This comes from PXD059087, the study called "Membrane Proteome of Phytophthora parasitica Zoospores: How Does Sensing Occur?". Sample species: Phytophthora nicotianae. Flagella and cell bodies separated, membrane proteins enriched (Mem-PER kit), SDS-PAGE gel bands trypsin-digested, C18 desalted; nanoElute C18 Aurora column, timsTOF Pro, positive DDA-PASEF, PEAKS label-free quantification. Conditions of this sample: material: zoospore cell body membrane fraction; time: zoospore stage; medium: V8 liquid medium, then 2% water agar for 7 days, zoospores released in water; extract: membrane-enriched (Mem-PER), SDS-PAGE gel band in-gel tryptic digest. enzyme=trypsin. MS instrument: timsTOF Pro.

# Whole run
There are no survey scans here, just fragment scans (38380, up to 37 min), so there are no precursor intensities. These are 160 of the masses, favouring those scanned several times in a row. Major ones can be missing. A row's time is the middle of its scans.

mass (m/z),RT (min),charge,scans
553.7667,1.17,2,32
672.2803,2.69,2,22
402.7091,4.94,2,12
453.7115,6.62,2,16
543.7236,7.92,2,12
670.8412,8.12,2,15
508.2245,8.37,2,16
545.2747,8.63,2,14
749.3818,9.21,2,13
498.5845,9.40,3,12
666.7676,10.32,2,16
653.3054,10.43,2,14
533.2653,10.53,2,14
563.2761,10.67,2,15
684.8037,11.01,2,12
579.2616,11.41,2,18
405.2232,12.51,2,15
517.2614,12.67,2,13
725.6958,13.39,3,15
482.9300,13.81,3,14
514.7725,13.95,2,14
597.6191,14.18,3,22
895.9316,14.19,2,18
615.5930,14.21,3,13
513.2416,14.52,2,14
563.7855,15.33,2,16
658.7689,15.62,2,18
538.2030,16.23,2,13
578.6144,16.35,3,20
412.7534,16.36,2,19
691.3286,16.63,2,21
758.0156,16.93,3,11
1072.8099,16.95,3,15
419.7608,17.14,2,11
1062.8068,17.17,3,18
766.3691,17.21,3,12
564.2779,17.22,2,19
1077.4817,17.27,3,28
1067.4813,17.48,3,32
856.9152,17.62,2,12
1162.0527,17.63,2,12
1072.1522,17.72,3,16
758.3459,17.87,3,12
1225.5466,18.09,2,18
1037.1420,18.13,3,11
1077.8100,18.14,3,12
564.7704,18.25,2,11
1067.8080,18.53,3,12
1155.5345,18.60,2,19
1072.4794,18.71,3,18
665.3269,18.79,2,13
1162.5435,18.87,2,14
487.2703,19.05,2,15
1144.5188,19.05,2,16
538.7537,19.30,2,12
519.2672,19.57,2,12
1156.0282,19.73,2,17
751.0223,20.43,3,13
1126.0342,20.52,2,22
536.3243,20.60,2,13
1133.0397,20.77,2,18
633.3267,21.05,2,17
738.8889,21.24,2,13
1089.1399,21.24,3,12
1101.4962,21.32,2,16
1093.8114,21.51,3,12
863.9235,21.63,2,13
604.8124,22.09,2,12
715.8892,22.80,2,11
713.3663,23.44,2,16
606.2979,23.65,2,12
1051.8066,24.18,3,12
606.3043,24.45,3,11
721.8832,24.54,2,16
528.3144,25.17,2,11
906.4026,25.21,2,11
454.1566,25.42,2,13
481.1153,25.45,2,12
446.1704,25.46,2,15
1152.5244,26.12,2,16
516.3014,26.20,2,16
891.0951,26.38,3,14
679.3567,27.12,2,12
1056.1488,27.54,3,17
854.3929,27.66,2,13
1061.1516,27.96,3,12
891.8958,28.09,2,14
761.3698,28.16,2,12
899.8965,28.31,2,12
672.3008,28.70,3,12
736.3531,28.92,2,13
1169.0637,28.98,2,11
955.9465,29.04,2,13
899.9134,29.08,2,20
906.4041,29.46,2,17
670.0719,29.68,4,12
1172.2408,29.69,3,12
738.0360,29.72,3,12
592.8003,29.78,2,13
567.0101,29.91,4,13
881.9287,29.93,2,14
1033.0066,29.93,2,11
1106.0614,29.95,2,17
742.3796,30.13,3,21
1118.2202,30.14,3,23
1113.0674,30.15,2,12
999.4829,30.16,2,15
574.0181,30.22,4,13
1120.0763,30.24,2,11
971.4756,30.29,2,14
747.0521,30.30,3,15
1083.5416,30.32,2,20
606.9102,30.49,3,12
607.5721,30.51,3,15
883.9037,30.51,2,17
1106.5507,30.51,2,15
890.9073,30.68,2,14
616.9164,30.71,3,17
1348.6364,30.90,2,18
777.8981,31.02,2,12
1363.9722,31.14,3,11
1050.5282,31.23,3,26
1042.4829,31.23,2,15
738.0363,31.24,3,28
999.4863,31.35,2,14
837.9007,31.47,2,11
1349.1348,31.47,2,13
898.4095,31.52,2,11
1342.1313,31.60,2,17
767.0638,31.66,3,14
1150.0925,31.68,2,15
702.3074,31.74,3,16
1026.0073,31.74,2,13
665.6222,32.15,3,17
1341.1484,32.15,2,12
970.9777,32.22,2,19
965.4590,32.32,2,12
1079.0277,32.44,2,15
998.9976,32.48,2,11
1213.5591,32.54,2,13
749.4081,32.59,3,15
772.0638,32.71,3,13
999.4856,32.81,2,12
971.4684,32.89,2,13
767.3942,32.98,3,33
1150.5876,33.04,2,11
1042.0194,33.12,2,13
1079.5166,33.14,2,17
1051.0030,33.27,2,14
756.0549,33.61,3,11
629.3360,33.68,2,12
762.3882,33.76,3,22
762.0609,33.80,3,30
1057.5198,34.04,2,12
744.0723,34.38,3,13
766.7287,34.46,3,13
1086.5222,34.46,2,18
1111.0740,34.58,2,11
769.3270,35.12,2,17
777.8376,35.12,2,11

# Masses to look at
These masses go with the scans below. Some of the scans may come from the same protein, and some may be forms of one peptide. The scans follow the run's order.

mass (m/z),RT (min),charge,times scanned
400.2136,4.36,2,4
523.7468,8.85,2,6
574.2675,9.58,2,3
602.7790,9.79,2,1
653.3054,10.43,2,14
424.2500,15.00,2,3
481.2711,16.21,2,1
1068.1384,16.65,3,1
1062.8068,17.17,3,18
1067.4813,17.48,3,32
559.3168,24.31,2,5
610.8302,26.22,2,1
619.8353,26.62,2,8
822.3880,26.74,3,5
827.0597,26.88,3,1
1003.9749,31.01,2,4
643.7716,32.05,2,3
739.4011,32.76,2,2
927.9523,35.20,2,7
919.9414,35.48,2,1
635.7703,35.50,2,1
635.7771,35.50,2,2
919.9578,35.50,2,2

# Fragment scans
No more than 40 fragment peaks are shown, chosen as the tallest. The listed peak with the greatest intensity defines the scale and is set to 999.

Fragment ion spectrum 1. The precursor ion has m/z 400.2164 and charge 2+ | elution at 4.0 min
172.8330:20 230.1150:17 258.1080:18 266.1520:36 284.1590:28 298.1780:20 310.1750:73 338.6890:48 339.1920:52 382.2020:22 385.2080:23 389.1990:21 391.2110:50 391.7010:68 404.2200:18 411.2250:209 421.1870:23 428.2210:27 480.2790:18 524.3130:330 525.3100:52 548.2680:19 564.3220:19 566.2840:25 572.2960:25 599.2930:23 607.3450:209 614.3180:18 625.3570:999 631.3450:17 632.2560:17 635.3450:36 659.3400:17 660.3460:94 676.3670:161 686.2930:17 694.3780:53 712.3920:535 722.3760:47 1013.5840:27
First choice: SSTLTYK (99%)
Source protein: Uncharacterized protein (AM587_10004340, A0A0W8CW84)
Assignments: 310.1750 -> y2 | 411.2250 -> y3 | 524.3130 -> y4 | 625.3570 -> y5 | 712.3920 -> y6 | 389.1990 -> b4 | 607.3450 -> y5-H2O | 694.3780 -> y6-H2O | 258.1080 -> b3-H2O | 391.2110 -> precursor-H2O++ | 391.7010 -> precursor-NH3++

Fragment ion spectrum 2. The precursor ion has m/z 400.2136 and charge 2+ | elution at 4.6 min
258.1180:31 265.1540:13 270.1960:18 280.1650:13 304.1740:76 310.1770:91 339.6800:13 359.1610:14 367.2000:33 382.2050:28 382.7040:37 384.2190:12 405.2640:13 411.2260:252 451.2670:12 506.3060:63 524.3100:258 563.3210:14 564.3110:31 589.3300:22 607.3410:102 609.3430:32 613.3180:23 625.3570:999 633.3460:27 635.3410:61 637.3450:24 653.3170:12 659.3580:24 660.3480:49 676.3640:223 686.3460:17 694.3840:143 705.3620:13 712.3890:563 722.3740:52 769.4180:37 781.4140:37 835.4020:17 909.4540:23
The same precursor as scan 1. Recurring here: scan 1's y2, y3, y4, y5 and y6.
First choice: SSTLTYK (99%)
Source protein: Uncharacterized protein (AM587_10004340, A0A0W8CW84)
Assignments: 310.1770 -> y2 | 411.2260 -> y3 | 524.3100 -> y4 | 625.3570 -> y5 | 712.3890 -> y6 | 653.3170 -> b6 | 607.3410 -> y5-H2O | 304.1740 -> y5-H2O++ | 694.3840 -> y6-H2O

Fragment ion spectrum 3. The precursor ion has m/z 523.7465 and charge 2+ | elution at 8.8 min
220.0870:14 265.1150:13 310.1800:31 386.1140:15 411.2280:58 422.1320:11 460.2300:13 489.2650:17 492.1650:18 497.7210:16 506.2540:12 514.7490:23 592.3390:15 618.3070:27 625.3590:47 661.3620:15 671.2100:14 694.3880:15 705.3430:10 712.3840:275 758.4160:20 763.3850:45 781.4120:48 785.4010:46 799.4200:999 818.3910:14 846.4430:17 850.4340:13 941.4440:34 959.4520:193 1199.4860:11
Compared with scan 1, this peptide measures about 247.06 Da heavier. Recurring here: that scan's y2, y3, y5 and y6.
First choice: SC[+57.0215]SSTLTYK (99%)
Source protein: Uncharacterized protein (AM587_10004340, A0A0W8CW84)
Assignments: 310.1800 -> y2 | 411.2280 -> y3 | 625.3590 -> y5 | 712.3840 -> y6 | 799.4200 -> y7 | 959.4520 -> y8 | 422.1320 -> b4 | 694.3880 -> y6-H2O | 781.4120 -> y7-H2O | 941.4440 -> y8-H2O | 514.7490 -> precursor-H2O++

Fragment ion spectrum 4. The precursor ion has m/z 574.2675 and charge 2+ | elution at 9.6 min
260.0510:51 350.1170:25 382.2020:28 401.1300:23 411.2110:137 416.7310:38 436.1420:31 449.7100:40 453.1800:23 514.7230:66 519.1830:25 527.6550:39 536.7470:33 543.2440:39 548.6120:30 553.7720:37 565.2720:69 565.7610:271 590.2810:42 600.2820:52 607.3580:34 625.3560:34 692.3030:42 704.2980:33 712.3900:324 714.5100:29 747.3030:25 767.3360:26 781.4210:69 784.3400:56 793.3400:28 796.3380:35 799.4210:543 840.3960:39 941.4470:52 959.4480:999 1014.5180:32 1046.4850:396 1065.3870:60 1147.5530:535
Against scan 3, the neutral mass is about 101.04 Da heavier. Recurring here: scan 3's y5, y6, y7 and y8.
First choice: TSC[+57.0215]SSTLTYK (99%)
Source protein: Uncharacterized protein (AM587_10004340, A0A0W8CW84)
Assignments: 625.3560 -> y5 | 712.3900 -> y6 | 799.4210 -> y7 | 959.4480 -> y8 | 1046.4850 -> y9 | 941.4470 -> y8-H2O | 565.7610 -> precursor-NH3++

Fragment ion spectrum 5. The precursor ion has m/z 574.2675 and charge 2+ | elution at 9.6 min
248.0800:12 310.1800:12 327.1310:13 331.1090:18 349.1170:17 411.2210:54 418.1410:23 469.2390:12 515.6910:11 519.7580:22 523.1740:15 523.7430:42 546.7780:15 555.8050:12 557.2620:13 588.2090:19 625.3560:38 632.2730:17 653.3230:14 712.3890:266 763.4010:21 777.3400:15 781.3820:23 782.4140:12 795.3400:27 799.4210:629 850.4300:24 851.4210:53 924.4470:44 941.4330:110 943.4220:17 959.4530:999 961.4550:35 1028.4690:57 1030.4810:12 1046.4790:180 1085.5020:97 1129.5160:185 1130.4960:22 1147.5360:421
The same precursor as scan 4 and at about the same time. The peaks in common include that scan's y5, y6, y7, y8 and y9.
First choice: TSC[+57.0215]SSTLTYK (99%)
Source protein: Uncharacterized protein (AM587_10004340, A0A0W8CW84)
Assignments: 310.1800 -> y2 | 411.2210 -> y3 | 625.3560 -> y5 | 712.3890 -> y6 | 799.4210 -> y7 | 959.4530 -> y8 | 1046.4790 -> y9 | 523.7430 -> y9++ | 349.1170 -> b3 | 523.1740 -> b5 | 941.4330 -> y8-H2O | 1028.4690 -> y9-H2O | 331.1090 -> b3-H2O | 418.1410 -> b4-H2O | 1147.5360 -> precursor

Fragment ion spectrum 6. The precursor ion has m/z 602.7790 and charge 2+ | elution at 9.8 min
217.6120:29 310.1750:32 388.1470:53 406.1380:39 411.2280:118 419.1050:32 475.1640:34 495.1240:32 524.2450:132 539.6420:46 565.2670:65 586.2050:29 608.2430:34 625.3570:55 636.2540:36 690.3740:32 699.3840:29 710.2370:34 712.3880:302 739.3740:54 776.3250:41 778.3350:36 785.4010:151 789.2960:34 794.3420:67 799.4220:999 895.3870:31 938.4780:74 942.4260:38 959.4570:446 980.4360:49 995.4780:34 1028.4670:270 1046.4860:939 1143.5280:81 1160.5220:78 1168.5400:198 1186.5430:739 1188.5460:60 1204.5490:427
Compared with scan 4, this peptide measures about 57.02 Da heavier. The peaks in common include scan 4's y5, y6, y7, y8 and y9.
First choice: GTSC[+57.0215]SSTLTYK (99%)
Source protein: Uncharacterized protein (AM587_10004340, A0A0W8CW84)
Assignments: 310.1750 -> y2 | 411.2280 -> y3 | 625.3570 -> y5 | 712.3880 -> y6 | 799.4220 -> y7 | 959.4570 -> y8 | 1046.4860 -> y9 | 406.1380 -> b4 | 794.3420 -> b8 | 895.3870 -> b9 | 942.4260 -> y8-NH3 | 1028.4670 -> y9-H2O | 565.2670 -> y10-H2O++ | 475.1640 -> b5-H2O | 776.3250 -> b8-H2O | 1204.5490 -> precursor

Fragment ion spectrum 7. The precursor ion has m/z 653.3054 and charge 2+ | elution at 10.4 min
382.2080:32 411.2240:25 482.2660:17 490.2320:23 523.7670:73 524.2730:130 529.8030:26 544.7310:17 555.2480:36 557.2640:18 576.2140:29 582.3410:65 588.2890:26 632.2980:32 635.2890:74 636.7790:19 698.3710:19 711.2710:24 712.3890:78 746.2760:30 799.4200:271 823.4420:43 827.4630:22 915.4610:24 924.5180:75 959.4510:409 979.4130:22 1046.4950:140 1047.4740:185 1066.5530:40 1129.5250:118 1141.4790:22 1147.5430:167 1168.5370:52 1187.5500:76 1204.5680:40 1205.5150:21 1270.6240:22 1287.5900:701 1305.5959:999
Relative to scan 6, this peptide measures about 101.05 Da heavier. Shared peaks include scan 6's y3, y6, y7, y8 and y9.
First choice: TGTSC[+57.0215]SSTLTYK (99%)
Source protein: Uncharacterized protein (AM587_10004340, A0A0W8CW84)
Assignments: 411.2240 -> y3 | 712.3890 -> y6 | 799.4200 -> y7 | 959.4510 -> y8 | 1046.4950 -> y9 | 1147.5430 -> y10 | 1129.5250 -> y10-H2O | 576.2140 -> b6-H2O | 1141.4790 -> b11-H2O | 1305.5959 -> precursor

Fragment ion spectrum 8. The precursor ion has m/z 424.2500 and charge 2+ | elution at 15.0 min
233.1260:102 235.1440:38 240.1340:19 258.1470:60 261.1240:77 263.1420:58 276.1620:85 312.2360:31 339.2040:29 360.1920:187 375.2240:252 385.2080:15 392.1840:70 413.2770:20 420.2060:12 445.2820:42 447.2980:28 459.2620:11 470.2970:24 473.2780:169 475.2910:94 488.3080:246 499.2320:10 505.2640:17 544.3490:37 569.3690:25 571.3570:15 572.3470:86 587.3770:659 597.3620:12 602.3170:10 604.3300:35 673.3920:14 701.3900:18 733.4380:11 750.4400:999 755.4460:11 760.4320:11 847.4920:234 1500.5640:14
First choice: PYVIVEK (99%)
Source protein: Uncharacterized protein (AM587_10004340, A0A0W8CW84)
Assignments: 375.2240 -> y3 | 488.3080 -> y4 | 587.3770 -> y5 | 750.4400 -> y6 | 261.1240 -> b2 | 360.1920 -> b3 | 473.2780 -> b4 | 572.3470 -> b5 | 701.3900 -> b6 | 258.1470 -> y2-H2O | 470.2970 -> y4-H2O | 569.3690 -> y5-H2O | 233.1260 -> a2 | 445.2820 -> a4 | 544.3490 -> a5 | 673.3920 -> a6 | 847.4920 -> precursor | 475.2910 -> internal-YVIV

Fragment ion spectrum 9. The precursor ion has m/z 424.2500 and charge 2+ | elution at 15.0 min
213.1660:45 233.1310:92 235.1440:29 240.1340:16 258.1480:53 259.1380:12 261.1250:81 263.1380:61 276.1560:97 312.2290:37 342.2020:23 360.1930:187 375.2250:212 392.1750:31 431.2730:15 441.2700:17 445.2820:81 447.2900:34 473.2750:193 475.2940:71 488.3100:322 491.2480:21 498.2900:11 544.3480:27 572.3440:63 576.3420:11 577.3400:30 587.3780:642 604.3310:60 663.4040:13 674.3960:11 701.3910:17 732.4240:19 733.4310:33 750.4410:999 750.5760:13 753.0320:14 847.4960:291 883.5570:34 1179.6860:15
Same precursor as scan 8 and at about the same time. Shared peaks include scan 8's b3, b4, b5, b6, y3, y4, y5 and y6.
First choice: PYVIVEK (99%)
Source protein: Uncharacterized protein (AM587_10004340, A0A0W8CW84)
Assignments: 276.1560 -> y2 | 375.2250 -> y3 | 488.3100 -> y4 | 587.3780 -> y5 | 750.4410 -> y6 | 261.1250 -> b2 | 360.1930 -> b3 | 473.2750 -> b4 | 572.3440 -> b5 | 701.3910 -> b6 | 258.1480 -> y2-H2O | 732.4240 -> y6-H2O | 233.1310 -> a2 | 445.2820 -> a4 | 544.3480 -> a5 | 847.4960 -> precursor | 235.1440 -> internal-YV-CO | 263.1380 -> internal-YV | 312.2290 -> internal-VIV | 342.2020 -> internal-IVE | 441.2700 -> internal-VIVE | 475.2940 -> internal-YVIV

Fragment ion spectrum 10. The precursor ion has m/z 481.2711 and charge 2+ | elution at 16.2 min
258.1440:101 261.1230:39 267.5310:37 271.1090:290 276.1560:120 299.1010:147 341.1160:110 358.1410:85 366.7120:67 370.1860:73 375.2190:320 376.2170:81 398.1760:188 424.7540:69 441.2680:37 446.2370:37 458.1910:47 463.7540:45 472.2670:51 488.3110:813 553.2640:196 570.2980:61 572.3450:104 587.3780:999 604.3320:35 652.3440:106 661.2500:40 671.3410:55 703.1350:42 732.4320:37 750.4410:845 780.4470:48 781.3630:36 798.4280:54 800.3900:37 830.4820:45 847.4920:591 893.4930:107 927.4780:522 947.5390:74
Compared with scan 8, the neutral mass is about 114.04 Da heavier. Shared peaks include scan 8's y4, y5 and y6.
First choice: NPYVIVEK (99%)
Source protein: Uncharacterized protein (AM587_10004340, A0A0W8CW84)
Assignments: 276.1560 -> y2 | 488.3110 -> y4 | 587.3780 -> y5 | 750.4410 -> y6 | 847.4920 -> y7 | 258.1440 -> y2-H2O | 732.4320 -> y6-H2O | 358.1410 -> b3-NH3 | 570.2980 -> b5-NH3 | 472.2670 -> precursor-H2O++ | 261.1230 -> internal-PY | 441.2680 -> internal-VIVE | 572.3450 -> internal-PYVIV

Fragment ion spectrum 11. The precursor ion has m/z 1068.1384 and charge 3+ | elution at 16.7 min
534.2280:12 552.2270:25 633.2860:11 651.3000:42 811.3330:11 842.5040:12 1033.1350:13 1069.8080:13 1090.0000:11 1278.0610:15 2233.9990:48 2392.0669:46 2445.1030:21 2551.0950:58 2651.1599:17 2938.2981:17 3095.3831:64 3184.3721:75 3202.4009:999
First choice: TYTDAVC[+57.0215]GTGETPTTVTASQGTNH[+15.9949]AC[+57.0215]AADTK (20%); alternatively TYTDAVC[+57.0215]GTGETP[+15.9949]TTVTASQGTNHAC[+57.0215]AADTK (10%)
Too few site-determining ions to place the modification firmly.
Source protein: Uncharacterized protein (AM587_10004340, A0A0W8CW84), if the peptide is right
Assignments, taking the likeliest candidate: 2233.9990 -> y22 | 2392.0669 -> y24 | 2651.1599 -> y26 | 2938.2981 -> y29 | 552.2270 -> b5 | 651.3000 -> b6 | 811.3330 -> b7 | 534.2280 -> b5-H2O | 633.2860 -> b6-H2O | 3202.4009 -> precursor

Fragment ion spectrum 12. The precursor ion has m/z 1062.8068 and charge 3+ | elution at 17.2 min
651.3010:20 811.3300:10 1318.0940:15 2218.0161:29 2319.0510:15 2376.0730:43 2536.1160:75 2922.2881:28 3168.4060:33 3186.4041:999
First choice: TYTDAVC[+57.0215]GTGETPTTVTASQGTNHAC[+57.0215]AADTK (60%)
Source protein: Uncharacterized protein (AM587_10004340, A0A0W8CW84), if the peptide is right
Assignments: 2218.0161 -> y22 | 2319.0510 -> y23 | 2376.0730 -> y24 | 2536.1160 -> y25 | 1318.0940 -> y26++ | 2922.2881 -> y29 | 651.3010 -> b6 | 811.3300 -> b7 | 3186.4041 -> precursor

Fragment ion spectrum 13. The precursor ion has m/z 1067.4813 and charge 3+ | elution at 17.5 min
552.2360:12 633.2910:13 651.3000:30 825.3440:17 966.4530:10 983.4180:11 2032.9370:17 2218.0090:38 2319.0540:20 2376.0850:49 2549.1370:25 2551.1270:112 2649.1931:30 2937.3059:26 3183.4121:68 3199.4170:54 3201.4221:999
First choice: TYTDAVC[+71.0371]GTGETPTTVTASQGTNHAC[+57.0215]AADTK (40%)
Source protein: Uncharacterized protein (AM587_10004340, A0A0W8CW84), if the peptide is right
Assignments: 2218.0090 -> y22 | 2319.0540 -> y23 | 2376.0850 -> y24 | 2649.1931 -> y26 | 552.2360 -> b5 | 651.3000 -> b6 | 825.3440 -> b7 | 983.4180 -> b9 | 633.2910 -> b6-H2O

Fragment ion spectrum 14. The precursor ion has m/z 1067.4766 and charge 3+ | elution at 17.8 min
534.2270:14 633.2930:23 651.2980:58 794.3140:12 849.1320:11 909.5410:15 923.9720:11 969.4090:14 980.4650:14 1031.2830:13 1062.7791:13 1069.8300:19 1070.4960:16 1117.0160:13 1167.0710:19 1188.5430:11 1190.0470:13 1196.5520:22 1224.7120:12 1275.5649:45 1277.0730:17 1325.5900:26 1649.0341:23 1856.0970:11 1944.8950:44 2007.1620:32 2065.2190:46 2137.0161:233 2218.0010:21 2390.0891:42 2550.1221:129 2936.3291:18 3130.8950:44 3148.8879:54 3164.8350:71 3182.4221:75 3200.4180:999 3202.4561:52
First choice: TYTDAVC[+57.0215]GTGETPTTVTASQGTNHAC[+57.0215]AAD[+14.0157]TK (20%); alternatively TYTDAVC[+57.0215]GTGE[+14.0157]TPTTVTASQGTNHAC[+57.0215]AADTK (10%)
Too few site-determining ions to place the modification firmly.
Source protein: Uncharacterized protein (AM587_10004340, A0A0W8CW84), if the peptide is right
Assignments, taking the likeliest candidate: 1944.8950 -> y19 | 2390.0891 -> y24 | 2550.1221 -> y25 | 1275.5649 -> y25++ | 2936.3291 -> y29 | 651.2980 -> b6 | 969.4090 -> b9 | 633.2930 -> b6-H2O | 3200.4180 -> precursor

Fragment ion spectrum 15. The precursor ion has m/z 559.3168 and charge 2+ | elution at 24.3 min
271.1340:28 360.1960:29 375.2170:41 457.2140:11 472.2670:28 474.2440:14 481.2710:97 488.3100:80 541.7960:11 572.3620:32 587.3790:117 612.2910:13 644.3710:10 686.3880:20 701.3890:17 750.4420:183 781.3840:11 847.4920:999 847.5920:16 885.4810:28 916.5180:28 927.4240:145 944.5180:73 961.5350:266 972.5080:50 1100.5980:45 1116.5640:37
Against scan 10, this peptide measures about 156.09 Da heavier. The peaks in common include that scan's y4, y5, y6 and y7.
First choice: GVNPYVIVEK (99%)
Source protein: Uncharacterized protein (AM587_10004340, A0A0W8CW84)
Assignments: 375.2170 -> y3 | 488.3100 -> y4 | 587.3790 -> y5 | 750.4420 -> y6 | 847.4920 -> y7 | 961.5350 -> y8 | 481.2710 -> y8++ | 944.5180 -> y8-NH3 | 472.2670 -> y8-H2O++ | 701.3890 -> internal-PYVIVE

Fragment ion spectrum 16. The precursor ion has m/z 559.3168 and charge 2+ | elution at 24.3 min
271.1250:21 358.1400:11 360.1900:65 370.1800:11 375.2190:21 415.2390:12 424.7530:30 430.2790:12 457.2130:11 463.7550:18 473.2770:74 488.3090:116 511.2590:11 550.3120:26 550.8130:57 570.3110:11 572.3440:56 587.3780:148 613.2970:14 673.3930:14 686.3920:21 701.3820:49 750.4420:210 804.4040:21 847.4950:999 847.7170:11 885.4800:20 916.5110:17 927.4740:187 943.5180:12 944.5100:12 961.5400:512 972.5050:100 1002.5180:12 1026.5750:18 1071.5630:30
Same precursor as scan 15 and at about the same time. Shared peaks include that scan's y4, y5, y6, y7 and y8.
First choice: GVNPYVIVEK (99%)
Source protein: Uncharacterized protein (AM587_10004340, A0A0W8CW84)
Assignments: 488.3090 -> y4 | 587.3780 -> y5 | 750.4420 -> y6 | 847.4950 -> y7 | 961.5400 -> y8 | 944.5100 -> y8-NH3 | 613.2970 -> b6-NH3 | 550.3120 -> precursor-H2O++ | 360.1900 -> internal-PYV | 473.2770 -> internal-PYVI | 572.3440 -> internal-PYVIV

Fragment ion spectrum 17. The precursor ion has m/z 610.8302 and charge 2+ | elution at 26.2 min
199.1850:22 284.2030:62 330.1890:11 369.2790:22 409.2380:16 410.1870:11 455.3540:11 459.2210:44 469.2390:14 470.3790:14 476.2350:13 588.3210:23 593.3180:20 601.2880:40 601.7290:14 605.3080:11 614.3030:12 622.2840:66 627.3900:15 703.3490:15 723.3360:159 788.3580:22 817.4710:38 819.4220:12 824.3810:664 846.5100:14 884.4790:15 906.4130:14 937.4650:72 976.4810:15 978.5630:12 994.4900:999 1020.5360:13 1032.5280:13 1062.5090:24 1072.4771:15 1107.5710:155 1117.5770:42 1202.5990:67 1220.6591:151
First choice: LLGITTYSAD[-18.0106]GK (55%); alternatively LLGITTYS[-18.0106]ADGK (30%)
Too few site-determining ions to place the modification firmly.
Source protein: Uncharacterized protein (AM587_10004340, A0A0W8CW84)
Assignments, taking the likeliest candidate: 459.2210 -> y5 | 622.2840 -> y6 | 723.3360 -> y7 | 824.3810 -> y8 | 937.4650 -> y9 | 469.2390 -> y9++ | 994.4900 -> y10 | 1107.5710 -> y11 | 976.4810 -> y10-H2O | 1220.6591 -> precursor

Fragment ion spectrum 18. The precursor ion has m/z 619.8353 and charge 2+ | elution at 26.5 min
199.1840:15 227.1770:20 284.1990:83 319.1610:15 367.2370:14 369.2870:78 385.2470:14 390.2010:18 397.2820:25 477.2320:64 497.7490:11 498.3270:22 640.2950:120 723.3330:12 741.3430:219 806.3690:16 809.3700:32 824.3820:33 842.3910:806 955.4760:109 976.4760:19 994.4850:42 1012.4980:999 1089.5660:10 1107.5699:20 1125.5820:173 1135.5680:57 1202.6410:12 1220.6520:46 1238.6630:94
First choice: LLGITTYSADGK (99%)
Source protein: Uncharacterized protein (AM587_10004340, A0A0W8CW84)
Assignments: 319.1610 -> y3 | 390.2010 -> y4 | 477.2320 -> y5 | 640.2950 -> y6 | 741.3430 -> y7 | 842.3910 -> y8 | 955.4760 -> y9 | 1012.4980 -> y10 | 1125.5820 -> y11 | 227.1770 -> b2 | 284.1990 -> b3 | 397.2820 -> b4 | 498.3270 -> b5 | 723.3330 -> y7-H2O | 824.3820 -> y8-H2O | 994.4850 -> y10-H2O | 497.7490 -> y10-H2O++ | 1107.5699 -> y11-H2O | 199.1840 -> a2 | 369.2870 -> a4 | 1238.6630 -> precursor | 385.2470 -> internal-LGIT

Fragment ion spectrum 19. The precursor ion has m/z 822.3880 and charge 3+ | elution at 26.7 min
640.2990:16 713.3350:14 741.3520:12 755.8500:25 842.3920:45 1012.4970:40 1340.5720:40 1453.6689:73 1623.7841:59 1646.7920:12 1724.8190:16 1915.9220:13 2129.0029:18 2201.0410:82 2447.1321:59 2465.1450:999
Relative to scan 18, the neutral mass is about 1226.49 Da heavier. The peaks in common include that scan's y6, y7, y8 and y10. Shifted by that mass: scan 18's b2 to 1453.6689 (b13 here), b4 to 1623.7841 (b15 here), b5 to 1724.8190 (b16 here).
First choice: YTASQSC[+57.0215]ADDKLLGITTYSADGK (90%)
Source protein: Uncharacterized protein (AM587_10004340, A0A0W8CW84)
Assignments: 640.2990 -> y6 | 741.3520 -> y7 | 842.3920 -> y8 | 1012.4970 -> y10 | 2201.0410 -> y21 | 1340.5720 -> b12 | 1453.6689 -> b13 | 755.8500 -> b14++ | 1623.7841 -> b15 | 1724.8190 -> b16 | 2129.0029 -> b20-H2O | 2465.1450 -> precursor

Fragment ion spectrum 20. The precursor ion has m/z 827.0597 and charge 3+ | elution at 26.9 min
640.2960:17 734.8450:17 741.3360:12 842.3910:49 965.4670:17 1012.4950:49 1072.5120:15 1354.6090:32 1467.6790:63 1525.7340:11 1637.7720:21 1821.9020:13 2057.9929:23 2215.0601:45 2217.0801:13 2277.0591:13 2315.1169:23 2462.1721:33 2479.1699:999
First choice: YTASQSC[+71.0371]ADDKLLGITTYSADGK (35%)
Source protein: Uncharacterized protein (AM587_10004340, A0A0W8CW84), if the peptide is right
Assignments: 640.2960 -> y6 | 741.3360 -> y7 | 842.3910 -> y8 | 1012.4950 -> y10 | 1072.5120 -> y20++ | 2215.0601 -> y21 | 1354.6090 -> b12 | 1467.6790 -> b13 | 1637.7720 -> b15 | 2479.1699 -> precursor

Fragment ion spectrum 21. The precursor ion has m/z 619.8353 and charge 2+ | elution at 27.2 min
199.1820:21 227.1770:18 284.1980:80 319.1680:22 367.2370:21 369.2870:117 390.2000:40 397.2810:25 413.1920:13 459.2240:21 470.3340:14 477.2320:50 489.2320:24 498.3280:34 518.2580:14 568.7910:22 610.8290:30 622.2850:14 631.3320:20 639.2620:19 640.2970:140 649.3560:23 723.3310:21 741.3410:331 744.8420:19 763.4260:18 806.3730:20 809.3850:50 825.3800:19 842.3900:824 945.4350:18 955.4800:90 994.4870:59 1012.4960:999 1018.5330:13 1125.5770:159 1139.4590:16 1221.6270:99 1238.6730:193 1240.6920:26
The same precursor as scan 18. Shared peaks include that scan's y4, y5, y6, y7, y8, y9, y10 and y11.
First choice: LLGITTYSADGK (99%)
Source protein: Uncharacterized protein (AM587_10004340, A0A0W8CW84)
Assignments: 390.2000 -> y4 | 477.2320 -> y5 | 640.2970 -> y6 | 741.3410 -> y7 | 842.3900 -> y8 | 955.4800 -> y9 | 1012.4960 -> y10 | 1125.5770 -> y11 | 227.1770 -> b2 | 284.1980 -> b3 | 397.2810 -> b4 | 498.3280 -> b5 | 459.2240 -> y5-H2O | 622.2850 -> y6-H2O | 723.3310 -> y7-H2O | 413.1920 -> y8-NH3++ | 994.4870 -> y10-H2O | 199.1820 -> a2 | 369.2870 -> a4 | 470.3340 -> a5 | 610.8290 -> precursor-H2O++ | 1238.6730 -> precursor

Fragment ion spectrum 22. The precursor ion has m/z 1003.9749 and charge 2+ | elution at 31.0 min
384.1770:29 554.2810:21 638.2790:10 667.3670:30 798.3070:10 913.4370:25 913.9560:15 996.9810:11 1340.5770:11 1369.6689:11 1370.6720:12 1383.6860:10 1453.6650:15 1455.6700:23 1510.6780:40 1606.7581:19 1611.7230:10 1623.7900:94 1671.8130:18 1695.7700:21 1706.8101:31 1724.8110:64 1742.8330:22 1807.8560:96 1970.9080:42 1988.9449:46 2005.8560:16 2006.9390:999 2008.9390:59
Relative to scan 19, the neutral mass is about 458.21 Da lighter. Recurring here: that scan's b12, b13, b15 and b16. Shifted by that mass: scan 19's y8 to 384.1770 (y3 here), y10 to 554.2810 (y5 here), y21 to 1742.8330 (y16 here).
First choice: YTASQSC[+57.0215]ADDKLLGITTY (99%)
Source protein: Uncharacterized protein (AM587_10004340, A0A0W8CW84)
Assignments: 384.1770 -> y3 | 554.2810 -> y5 | 667.3670 -> y6 | 1369.6689 -> y12 | 1671.8130 -> y15 | 1742.8330 -> y16 | 638.2790 -> b6 | 798.3070 -> b7 | 1340.5770 -> b12 | 1453.6650 -> b13 | 1510.6780 -> b14 | 1623.7900 -> b15 | 1724.8110 -> b16 | 913.4370 -> b17++ | 1606.7581 -> b15-NH3 | 1706.8101 -> b16-H2O | 1807.8560 -> b17-H2O | 2006.9390 -> precursor | 1370.6720 -> y12 iso1

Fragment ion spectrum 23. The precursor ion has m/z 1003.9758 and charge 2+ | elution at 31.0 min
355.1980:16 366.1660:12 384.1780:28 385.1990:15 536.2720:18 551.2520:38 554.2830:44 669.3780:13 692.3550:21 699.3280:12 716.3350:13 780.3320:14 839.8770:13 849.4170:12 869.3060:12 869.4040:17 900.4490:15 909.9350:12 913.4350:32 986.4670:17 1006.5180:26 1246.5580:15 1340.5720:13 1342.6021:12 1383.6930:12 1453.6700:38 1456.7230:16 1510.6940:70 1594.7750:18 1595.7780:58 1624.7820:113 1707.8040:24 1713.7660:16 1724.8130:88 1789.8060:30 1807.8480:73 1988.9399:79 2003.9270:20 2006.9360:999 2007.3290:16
The same precursor as scan 22 and at about the same time. The peaks in common include that scan's b12, b13, b14, b16, b17++, y3 and y5.
First choice: YTASQSC[+57.0215]ADDKLLGITTY (90%)
Source protein: Uncharacterized protein (AM587_10004340, A0A0W8CW84)
Assignments: 384.1780 -> y3 | 554.2830 -> y5 | 1456.7230 -> y13 | 551.2520 -> b5 | 1340.5720 -> b12 | 1453.6700 -> b13 | 1510.6940 -> b14 | 1724.8130 -> b16 | 913.4350 -> b17++ | 366.1660 -> y3-H2O | 536.2720 -> y5-H2O | 1707.8040 -> b16-NH3 | 1807.8480 -> b17-H2O | 2006.9360 -> precursor

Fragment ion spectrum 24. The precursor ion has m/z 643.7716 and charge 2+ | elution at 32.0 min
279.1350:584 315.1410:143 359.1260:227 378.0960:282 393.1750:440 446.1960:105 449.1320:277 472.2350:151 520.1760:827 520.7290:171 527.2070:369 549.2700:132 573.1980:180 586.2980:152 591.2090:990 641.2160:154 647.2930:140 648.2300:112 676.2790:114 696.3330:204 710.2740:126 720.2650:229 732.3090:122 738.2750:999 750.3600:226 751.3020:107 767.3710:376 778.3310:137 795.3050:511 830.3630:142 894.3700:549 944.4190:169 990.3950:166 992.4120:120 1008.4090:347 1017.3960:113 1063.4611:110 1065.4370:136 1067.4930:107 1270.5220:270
First choice: DDM[+15.9949]AAAFGVNPY (99%)
Source protein: Uncharacterized protein (AM587_10004340, A0A0W8CW84)
Assignments: 279.1350 -> y2 | 393.1750 -> y3 | 549.2700 -> y5 | 696.3330 -> y6 | 767.3710 -> y7 | 378.0960 -> b3 | 449.1320 -> b4 | 520.1760 -> b5 | 591.2090 -> b6 | 738.2750 -> b7 | 795.3050 -> b8 | 894.3700 -> b9 | 1008.4090 -> b10 | 750.3600 -> y7-NH3 | 527.2070 -> b6-CH4SO | 573.1980 -> b6-H2O | 720.2650 -> b7-H2O | 830.3630 -> b9-CH4SO | 990.3950 -> b10-H2O

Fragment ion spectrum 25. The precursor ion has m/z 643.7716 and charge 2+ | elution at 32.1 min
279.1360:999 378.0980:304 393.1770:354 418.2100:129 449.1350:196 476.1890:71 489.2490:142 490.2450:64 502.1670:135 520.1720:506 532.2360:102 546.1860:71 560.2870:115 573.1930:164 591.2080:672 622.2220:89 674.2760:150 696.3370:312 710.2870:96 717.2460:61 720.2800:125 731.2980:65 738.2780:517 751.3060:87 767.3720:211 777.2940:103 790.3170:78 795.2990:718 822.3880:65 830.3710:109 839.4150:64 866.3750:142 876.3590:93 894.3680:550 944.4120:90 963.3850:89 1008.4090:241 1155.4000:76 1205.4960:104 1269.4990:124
Same precursor as scan 24 and at about the same time. Shared peaks include that scan's b7, b8, b9, b10, y2, y3, y6 and y7.
First choice: DDM[+15.9949]AAAFGVNPY (99%)
Source protein: Uncharacterized protein (AM587_10004340, A0A0W8CW84)
Assignments: 279.1360 -> y2 | 393.1770 -> y3 | 696.3370 -> y6 | 767.3720 -> y7 | 378.0980 -> b3 | 449.1350 -> b4 | 520.1720 -> b5 | 591.2080 -> b6 | 738.2780 -> b7 | 795.2990 -> b8 | 894.3680 -> b9 | 1008.4090 -> b10 | 532.2360 -> y5-NH3 | 573.1930 -> b6-H2O | 674.2760 -> b7-CH4SO | 731.2980 -> b8-CH4SO | 777.2940 -> b8-H2O | 830.3710 -> b9-CH4SO | 876.3590 -> b9-H2O | 944.4120 -> b10-CH4SO | 710.2870 -> a7 | 866.3750 -> a9 | 418.2100 -> internal-FGVN

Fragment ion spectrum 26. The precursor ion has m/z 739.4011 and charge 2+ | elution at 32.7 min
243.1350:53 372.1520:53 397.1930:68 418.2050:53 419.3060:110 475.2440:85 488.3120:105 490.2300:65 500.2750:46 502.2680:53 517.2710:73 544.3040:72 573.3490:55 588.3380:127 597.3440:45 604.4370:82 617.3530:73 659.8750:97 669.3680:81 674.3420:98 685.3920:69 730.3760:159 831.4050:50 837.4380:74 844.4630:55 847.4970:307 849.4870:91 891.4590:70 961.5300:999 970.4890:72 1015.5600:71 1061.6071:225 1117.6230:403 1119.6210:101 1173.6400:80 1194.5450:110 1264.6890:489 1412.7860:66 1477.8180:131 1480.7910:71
Against scan 15, this peptide measures about 360.17 Da heavier. The peaks in common include that scan's y4, y7 and y8.
First choice: AAAFGVNPYVIVEK (90%)
Source protein: Uncharacterized protein (AM587_10004340, A0A0W8CW84)
Assignments: 488.3120 -> y4 | 847.4970 -> y7 | 961.5300 -> y8 | 1117.6230 -> y10 | 1264.6890 -> y11 | 418.2050 -> b5 | 517.2710 -> b6

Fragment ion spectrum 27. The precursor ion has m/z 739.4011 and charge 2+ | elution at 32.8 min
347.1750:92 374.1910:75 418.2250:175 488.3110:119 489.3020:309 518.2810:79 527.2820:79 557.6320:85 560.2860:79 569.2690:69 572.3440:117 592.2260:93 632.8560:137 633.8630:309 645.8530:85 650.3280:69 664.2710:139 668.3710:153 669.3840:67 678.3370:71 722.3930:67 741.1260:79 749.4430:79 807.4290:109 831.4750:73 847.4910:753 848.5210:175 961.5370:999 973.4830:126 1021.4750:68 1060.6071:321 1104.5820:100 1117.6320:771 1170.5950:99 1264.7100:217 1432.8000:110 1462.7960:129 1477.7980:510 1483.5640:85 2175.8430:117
The same precursor as scan 26 and at about the same time. Shared peaks include that scan's y4, y7, y8, y10 and y11.
First choice: AAAFGVNPYVIVEK (99%)
Source protein: Uncharacterized protein (AM587_10004340, A0A0W8CW84)
Assignments: 488.3110 -> y4 | 847.4910 -> y7 | 961.5370 -> y8 | 1060.6071 -> y9 | 1117.6320 -> y10 | 1264.7100 -> y11 | 632.8560 -> y11++ | 668.3710 -> y12++ | 973.4830 -> b10-NH3 | 347.1750 -> internal-AAFG | 572.3440 -> internal-PYVIV

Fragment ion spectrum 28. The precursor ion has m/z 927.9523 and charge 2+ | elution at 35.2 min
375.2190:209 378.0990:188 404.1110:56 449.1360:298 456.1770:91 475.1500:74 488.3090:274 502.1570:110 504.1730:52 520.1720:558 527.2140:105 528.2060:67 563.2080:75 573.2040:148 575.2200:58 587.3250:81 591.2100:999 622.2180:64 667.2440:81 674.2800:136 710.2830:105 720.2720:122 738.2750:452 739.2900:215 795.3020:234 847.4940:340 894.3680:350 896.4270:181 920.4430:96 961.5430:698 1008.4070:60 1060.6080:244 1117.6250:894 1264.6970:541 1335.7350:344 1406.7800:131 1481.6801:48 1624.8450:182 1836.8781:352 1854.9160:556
Relative to scan 24, this peptide measures about 568.36 Da heavier. Recurring here: that scan's b3, b4, b5, b6, b7, b8, b9 and b10. Moved by the same mass: that scan's y2 to 847.4940 (y7 here), y3 to 961.5430 (y8 here), y5 to 1117.6250 (y10 here), y6 to 1264.6970 (y11 here), y7 to 1335.7350 (y12 here).
First choice: DDM[+15.9949]AAAFGVNPYVIVEK (99%)
Source protein: Uncharacterized protein (AM587_10004340, A0A0W8CW84)
Assignments: 488.3090 -> y4 | 847.4940 -> y7 | 961.5430 -> y8 | 1060.6080 -> y9 | 1117.6250 -> y10 | 1264.6970 -> y11 | 1335.7350 -> y12 | 1406.7800 -> y13 | 1624.8450 -> y15 | 378.0990 -> b3 | 449.1360 -> b4 | 520.1720 -> b5 | 591.2100 -> b6 | 738.2750 -> b7 | 795.3020 -> b8 | 894.3680 -> b9 | 1008.4070 -> b10 | 456.1770 -> b5-CH4SO | 502.1570 -> b5-H2O | 527.2140 -> b6-CH4SO | 573.2040 -> b6-H2O | 674.2800 -> b7-CH4SO | 720.2720 -> b7-H2O | 710.2830 -> a7

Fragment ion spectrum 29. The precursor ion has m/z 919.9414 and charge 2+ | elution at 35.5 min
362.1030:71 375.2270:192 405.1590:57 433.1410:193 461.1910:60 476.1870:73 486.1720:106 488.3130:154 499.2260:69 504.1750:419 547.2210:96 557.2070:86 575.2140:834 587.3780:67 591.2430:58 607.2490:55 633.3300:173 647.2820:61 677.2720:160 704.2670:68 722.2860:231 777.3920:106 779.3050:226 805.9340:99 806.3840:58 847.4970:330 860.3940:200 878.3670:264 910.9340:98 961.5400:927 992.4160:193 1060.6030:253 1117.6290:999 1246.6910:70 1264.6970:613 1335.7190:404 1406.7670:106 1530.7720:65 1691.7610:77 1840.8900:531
Relative to scan 28, this peptide measures about 16.02 Da lighter. Recurring here: that scan's y4, y7, y8, y9, y10, y11, y12 and y13.
First choice: DDMAAAFGVNPYVIVEK (90%)
Source protein: Uncharacterized protein (AM587_10004340, A0A0W8CW84)
Assignments: 375.2270 -> y3 | 488.3130 -> y4 | 587.3780 -> y5 | 847.4970 -> y7 | 961.5400 -> y8 | 1060.6030 -> y9 | 1117.6290 -> y10 | 1264.6970 -> y11 | 1335.7190 -> y12 | 1406.7670 -> y13 | 362.1030 -> b3 | 433.1410 -> b4 | 504.1750 -> b5 | 575.2140 -> b6 | 722.2860 -> b7 | 779.3050 -> b8 | 878.3670 -> b9 | 992.4160 -> b10 | 1246.6910 -> y11-H2O | 486.1720 -> b5-H2O | 557.2070 -> b6-H2O | 704.2670 -> b7-H2O | 547.2210 -> a6

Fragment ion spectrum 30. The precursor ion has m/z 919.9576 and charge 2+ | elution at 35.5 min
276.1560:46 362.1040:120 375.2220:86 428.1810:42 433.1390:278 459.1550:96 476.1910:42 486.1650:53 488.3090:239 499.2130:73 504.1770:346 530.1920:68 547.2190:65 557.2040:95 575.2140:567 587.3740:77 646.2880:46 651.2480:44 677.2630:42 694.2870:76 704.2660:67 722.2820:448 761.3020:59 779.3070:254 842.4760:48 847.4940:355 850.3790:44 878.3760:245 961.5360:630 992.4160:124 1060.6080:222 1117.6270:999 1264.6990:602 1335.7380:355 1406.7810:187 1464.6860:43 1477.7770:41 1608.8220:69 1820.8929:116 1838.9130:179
Same precursor as scan 29 and at about the same time. Recurring here: scan 29's y5, y7, y8, y9, y10, y11, y12 and y13.
First choice: DDMAAAFGVNPYVIVEK (99%)
Source protein: Uncharacterized protein (AM587_10004340, A0A0W8CW84)
Assignments: 276.1560 -> y2 | 375.2220 -> y3 | 488.3090 -> y4 | 587.3740 -> y5 | 847.4940 -> y7 | 961.5360 -> y8 | 1060.6080 -> y9 | 1117.6270 -> y10 | 1264.6990 -> y11 | 1335.7380 -> y12 | 1406.7810 -> y13 | 362.1040 -> b3 | 433.1390 -> b4 | 504.1770 -> b5 | 575.2140 -> b6 | 722.2820 -> b7 | 779.3070 -> b8 | 878.3760 -> b9 | 992.4160 -> b10 | 1464.6860 -> b14 | 486.1650 -> b5-H2O | 557.2040 -> b6-H2O | 704.2660 -> b7-H2O | 761.3020 -> b8-H2O | 547.2190 -> a6 | 694.2870 -> a7 | 850.3790 -> a9 | 1838.9130 -> precursor

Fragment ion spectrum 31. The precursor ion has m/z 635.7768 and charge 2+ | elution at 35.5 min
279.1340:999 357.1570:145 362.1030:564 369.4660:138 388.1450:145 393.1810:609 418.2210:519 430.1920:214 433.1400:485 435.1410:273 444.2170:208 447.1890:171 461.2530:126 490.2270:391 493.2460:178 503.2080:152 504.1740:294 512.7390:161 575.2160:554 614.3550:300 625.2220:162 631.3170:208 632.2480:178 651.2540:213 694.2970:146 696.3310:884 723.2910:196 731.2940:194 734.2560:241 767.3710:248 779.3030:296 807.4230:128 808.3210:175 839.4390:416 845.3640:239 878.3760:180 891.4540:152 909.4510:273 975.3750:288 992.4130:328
Against scan 24, the neutral mass is about 15.99 Da lighter. Shared peaks include that scan's y2, y3, y6 and y7. Moved by the same mass: scan 24's b3 to 362.1030, b4 to 433.1400, b5 to 504.1740, b6 to 575.2160, b8 to 779.3030.
First choice: DDMAAAFGVNPY (99%)
Source protein: Uncharacterized protein (AM587_10004340, A0A0W8CW84)
Assignments: 279.1340 -> y2 | 393.1810 -> y3 | 696.3310 -> y6 | 767.3710 -> y7 | 909.4510 -> y9 | 362.1030 -> b3 | 433.1400 -> b4 | 504.1740 -> b5 | 575.2160 -> b6 | 779.3030 -> b8 | 878.3760 -> b9 | 992.4130 -> b10 | 975.3750 -> b10-NH3

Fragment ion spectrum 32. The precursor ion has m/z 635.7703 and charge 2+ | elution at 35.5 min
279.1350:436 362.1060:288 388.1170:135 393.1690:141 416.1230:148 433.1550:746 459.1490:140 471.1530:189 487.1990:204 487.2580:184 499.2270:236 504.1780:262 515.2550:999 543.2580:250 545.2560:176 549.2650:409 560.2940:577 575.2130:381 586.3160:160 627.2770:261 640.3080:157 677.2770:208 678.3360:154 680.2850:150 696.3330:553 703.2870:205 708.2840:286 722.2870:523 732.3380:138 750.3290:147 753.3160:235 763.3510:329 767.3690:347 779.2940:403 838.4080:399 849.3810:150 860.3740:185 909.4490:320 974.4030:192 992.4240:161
Same precursor as scan 31 and at about the same time. The peaks in common include that scan's b5, b6, b8, b10, y2, y6, y7 and y9.
First choice: DDMAAAFGVNPY (99%)
Source protein: Uncharacterized protein (AM587_10004340, A0A0W8CW84)
Assignments: 279.1350 -> y2 | 393.1690 -> y3 | 549.2650 -> y5 | 696.3330 -> y6 | 767.3690 -> y7 | 838.4080 -> y8 | 909.4490 -> y9 | 362.1060 -> b3 | 504.1780 -> b5 | 575.2130 -> b6 | 722.2870 -> b7 | 779.2940 -> b8 | 992.4240 -> b10 | 860.3740 -> b9-H2O | 974.4030 -> b10-H2O

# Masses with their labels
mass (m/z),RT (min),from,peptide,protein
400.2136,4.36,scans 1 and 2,SSTLTYK,Uncharacterized protein (A0A0W8CW84)
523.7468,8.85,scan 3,SC[+57.0215]SSTLTYK,Uncharacterized protein (A0A0W8CW84)
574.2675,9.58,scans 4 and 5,TSC[+57.0215]SSTLTYK,Uncharacterized protein (A0A0W8CW84)
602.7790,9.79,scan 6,GTSC[+57.0215]SSTLTYK,Uncharacterized protein (A0A0W8CW84)
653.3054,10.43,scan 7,TGTSC[+57.0215]SSTLTYK,Uncharacterized protein (A0A0W8CW84)
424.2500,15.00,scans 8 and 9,PYVIVEK,Uncharacterized protein (A0A0W8CW84)
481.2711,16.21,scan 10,NPYVIVEK,Uncharacterized protein (A0A0W8CW84)
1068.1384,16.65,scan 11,TYTDAVC[+57.0215]GTGETPTTVTASQGTNH[+15.9949]AC[+57.0215]AADTK (only a guess),"Uncharacterized protein (A0A0W8CW84), if the peptide is right"
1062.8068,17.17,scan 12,TYTDAVC[+57.0215]GTGETPTTVTASQGTNHAC[+57.0215]AADTK (uncertain),"Uncharacterized protein (A0A0W8CW84), if the peptide is right"
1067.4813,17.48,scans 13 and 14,TYTDAVC[+71.0371]GTGETPTTVTASQGTNHAC[+57.0215]AADTK (only a guess),"Uncharacterized protein (A0A0W8CW84), if the peptide is right"
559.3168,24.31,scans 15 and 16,GVNPYVIVEK,Uncharacterized protein (A0A0W8CW84)
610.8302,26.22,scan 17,LLGITTYSAD[-18.0106]GK (site uncertain),Uncharacterized protein (A0A0W8CW84)
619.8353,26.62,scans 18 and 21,LLGITTYSADGK,Uncharacterized protein (A0A0W8CW84)
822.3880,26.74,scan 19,YTASQSC[+57.0215]ADDKLLGITTYSADGK,Uncharacterized protein (A0A0W8CW84)
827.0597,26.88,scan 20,YTASQSC[+71.0371]ADDKLLGITTYSADGK (only a guess),"Uncharacterized protein (A0A0W8CW84), if the peptide is right"
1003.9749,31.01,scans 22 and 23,YTASQSC[+57.0215]ADDKLLGITTY,Uncharacterized protein (A0A0W8CW84)
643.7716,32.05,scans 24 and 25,DDM[+15.9949]AAAFGVNPY,Uncharacterized protein (A0A0W8CW84)
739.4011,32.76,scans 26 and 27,AAAFGVNPYVIVEK,Uncharacterized protein (A0A0W8CW84)
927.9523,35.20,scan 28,DDM[+15.9949]AAAFGVNPYVIVEK,Uncharacterized protein (A0A0W8CW84)
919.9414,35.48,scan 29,DDMAAAFGVNPYVIVEK,Uncharacterized protein (A0A0W8CW84)
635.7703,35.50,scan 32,DDMAAAFGVNPY,Uncharacterized protein (A0A0W8CW84)
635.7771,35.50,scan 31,DDMAAAFGVNPY,Uncharacterized protein (A0A0W8CW84)
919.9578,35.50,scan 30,DDMAAAFGVNPYVIVEK,Uncharacterized protein (A0A0W8CW84)

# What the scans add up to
- Scans 1, 2, 3, 4, 5, 6, 7, 8, 9, 10, 15, 16, 17, 18, 19, 21, 22, 23, 24, 25, 26, 27, 28, 29, 30, 31 and 32: 14 peptides of Uncharacterized protein (AM587_10004340, A0A0W8CW84). These scans cover residues 727-778 of its 3014 residues. Scans 11, 12, 13, 14 and 20 may belong here too.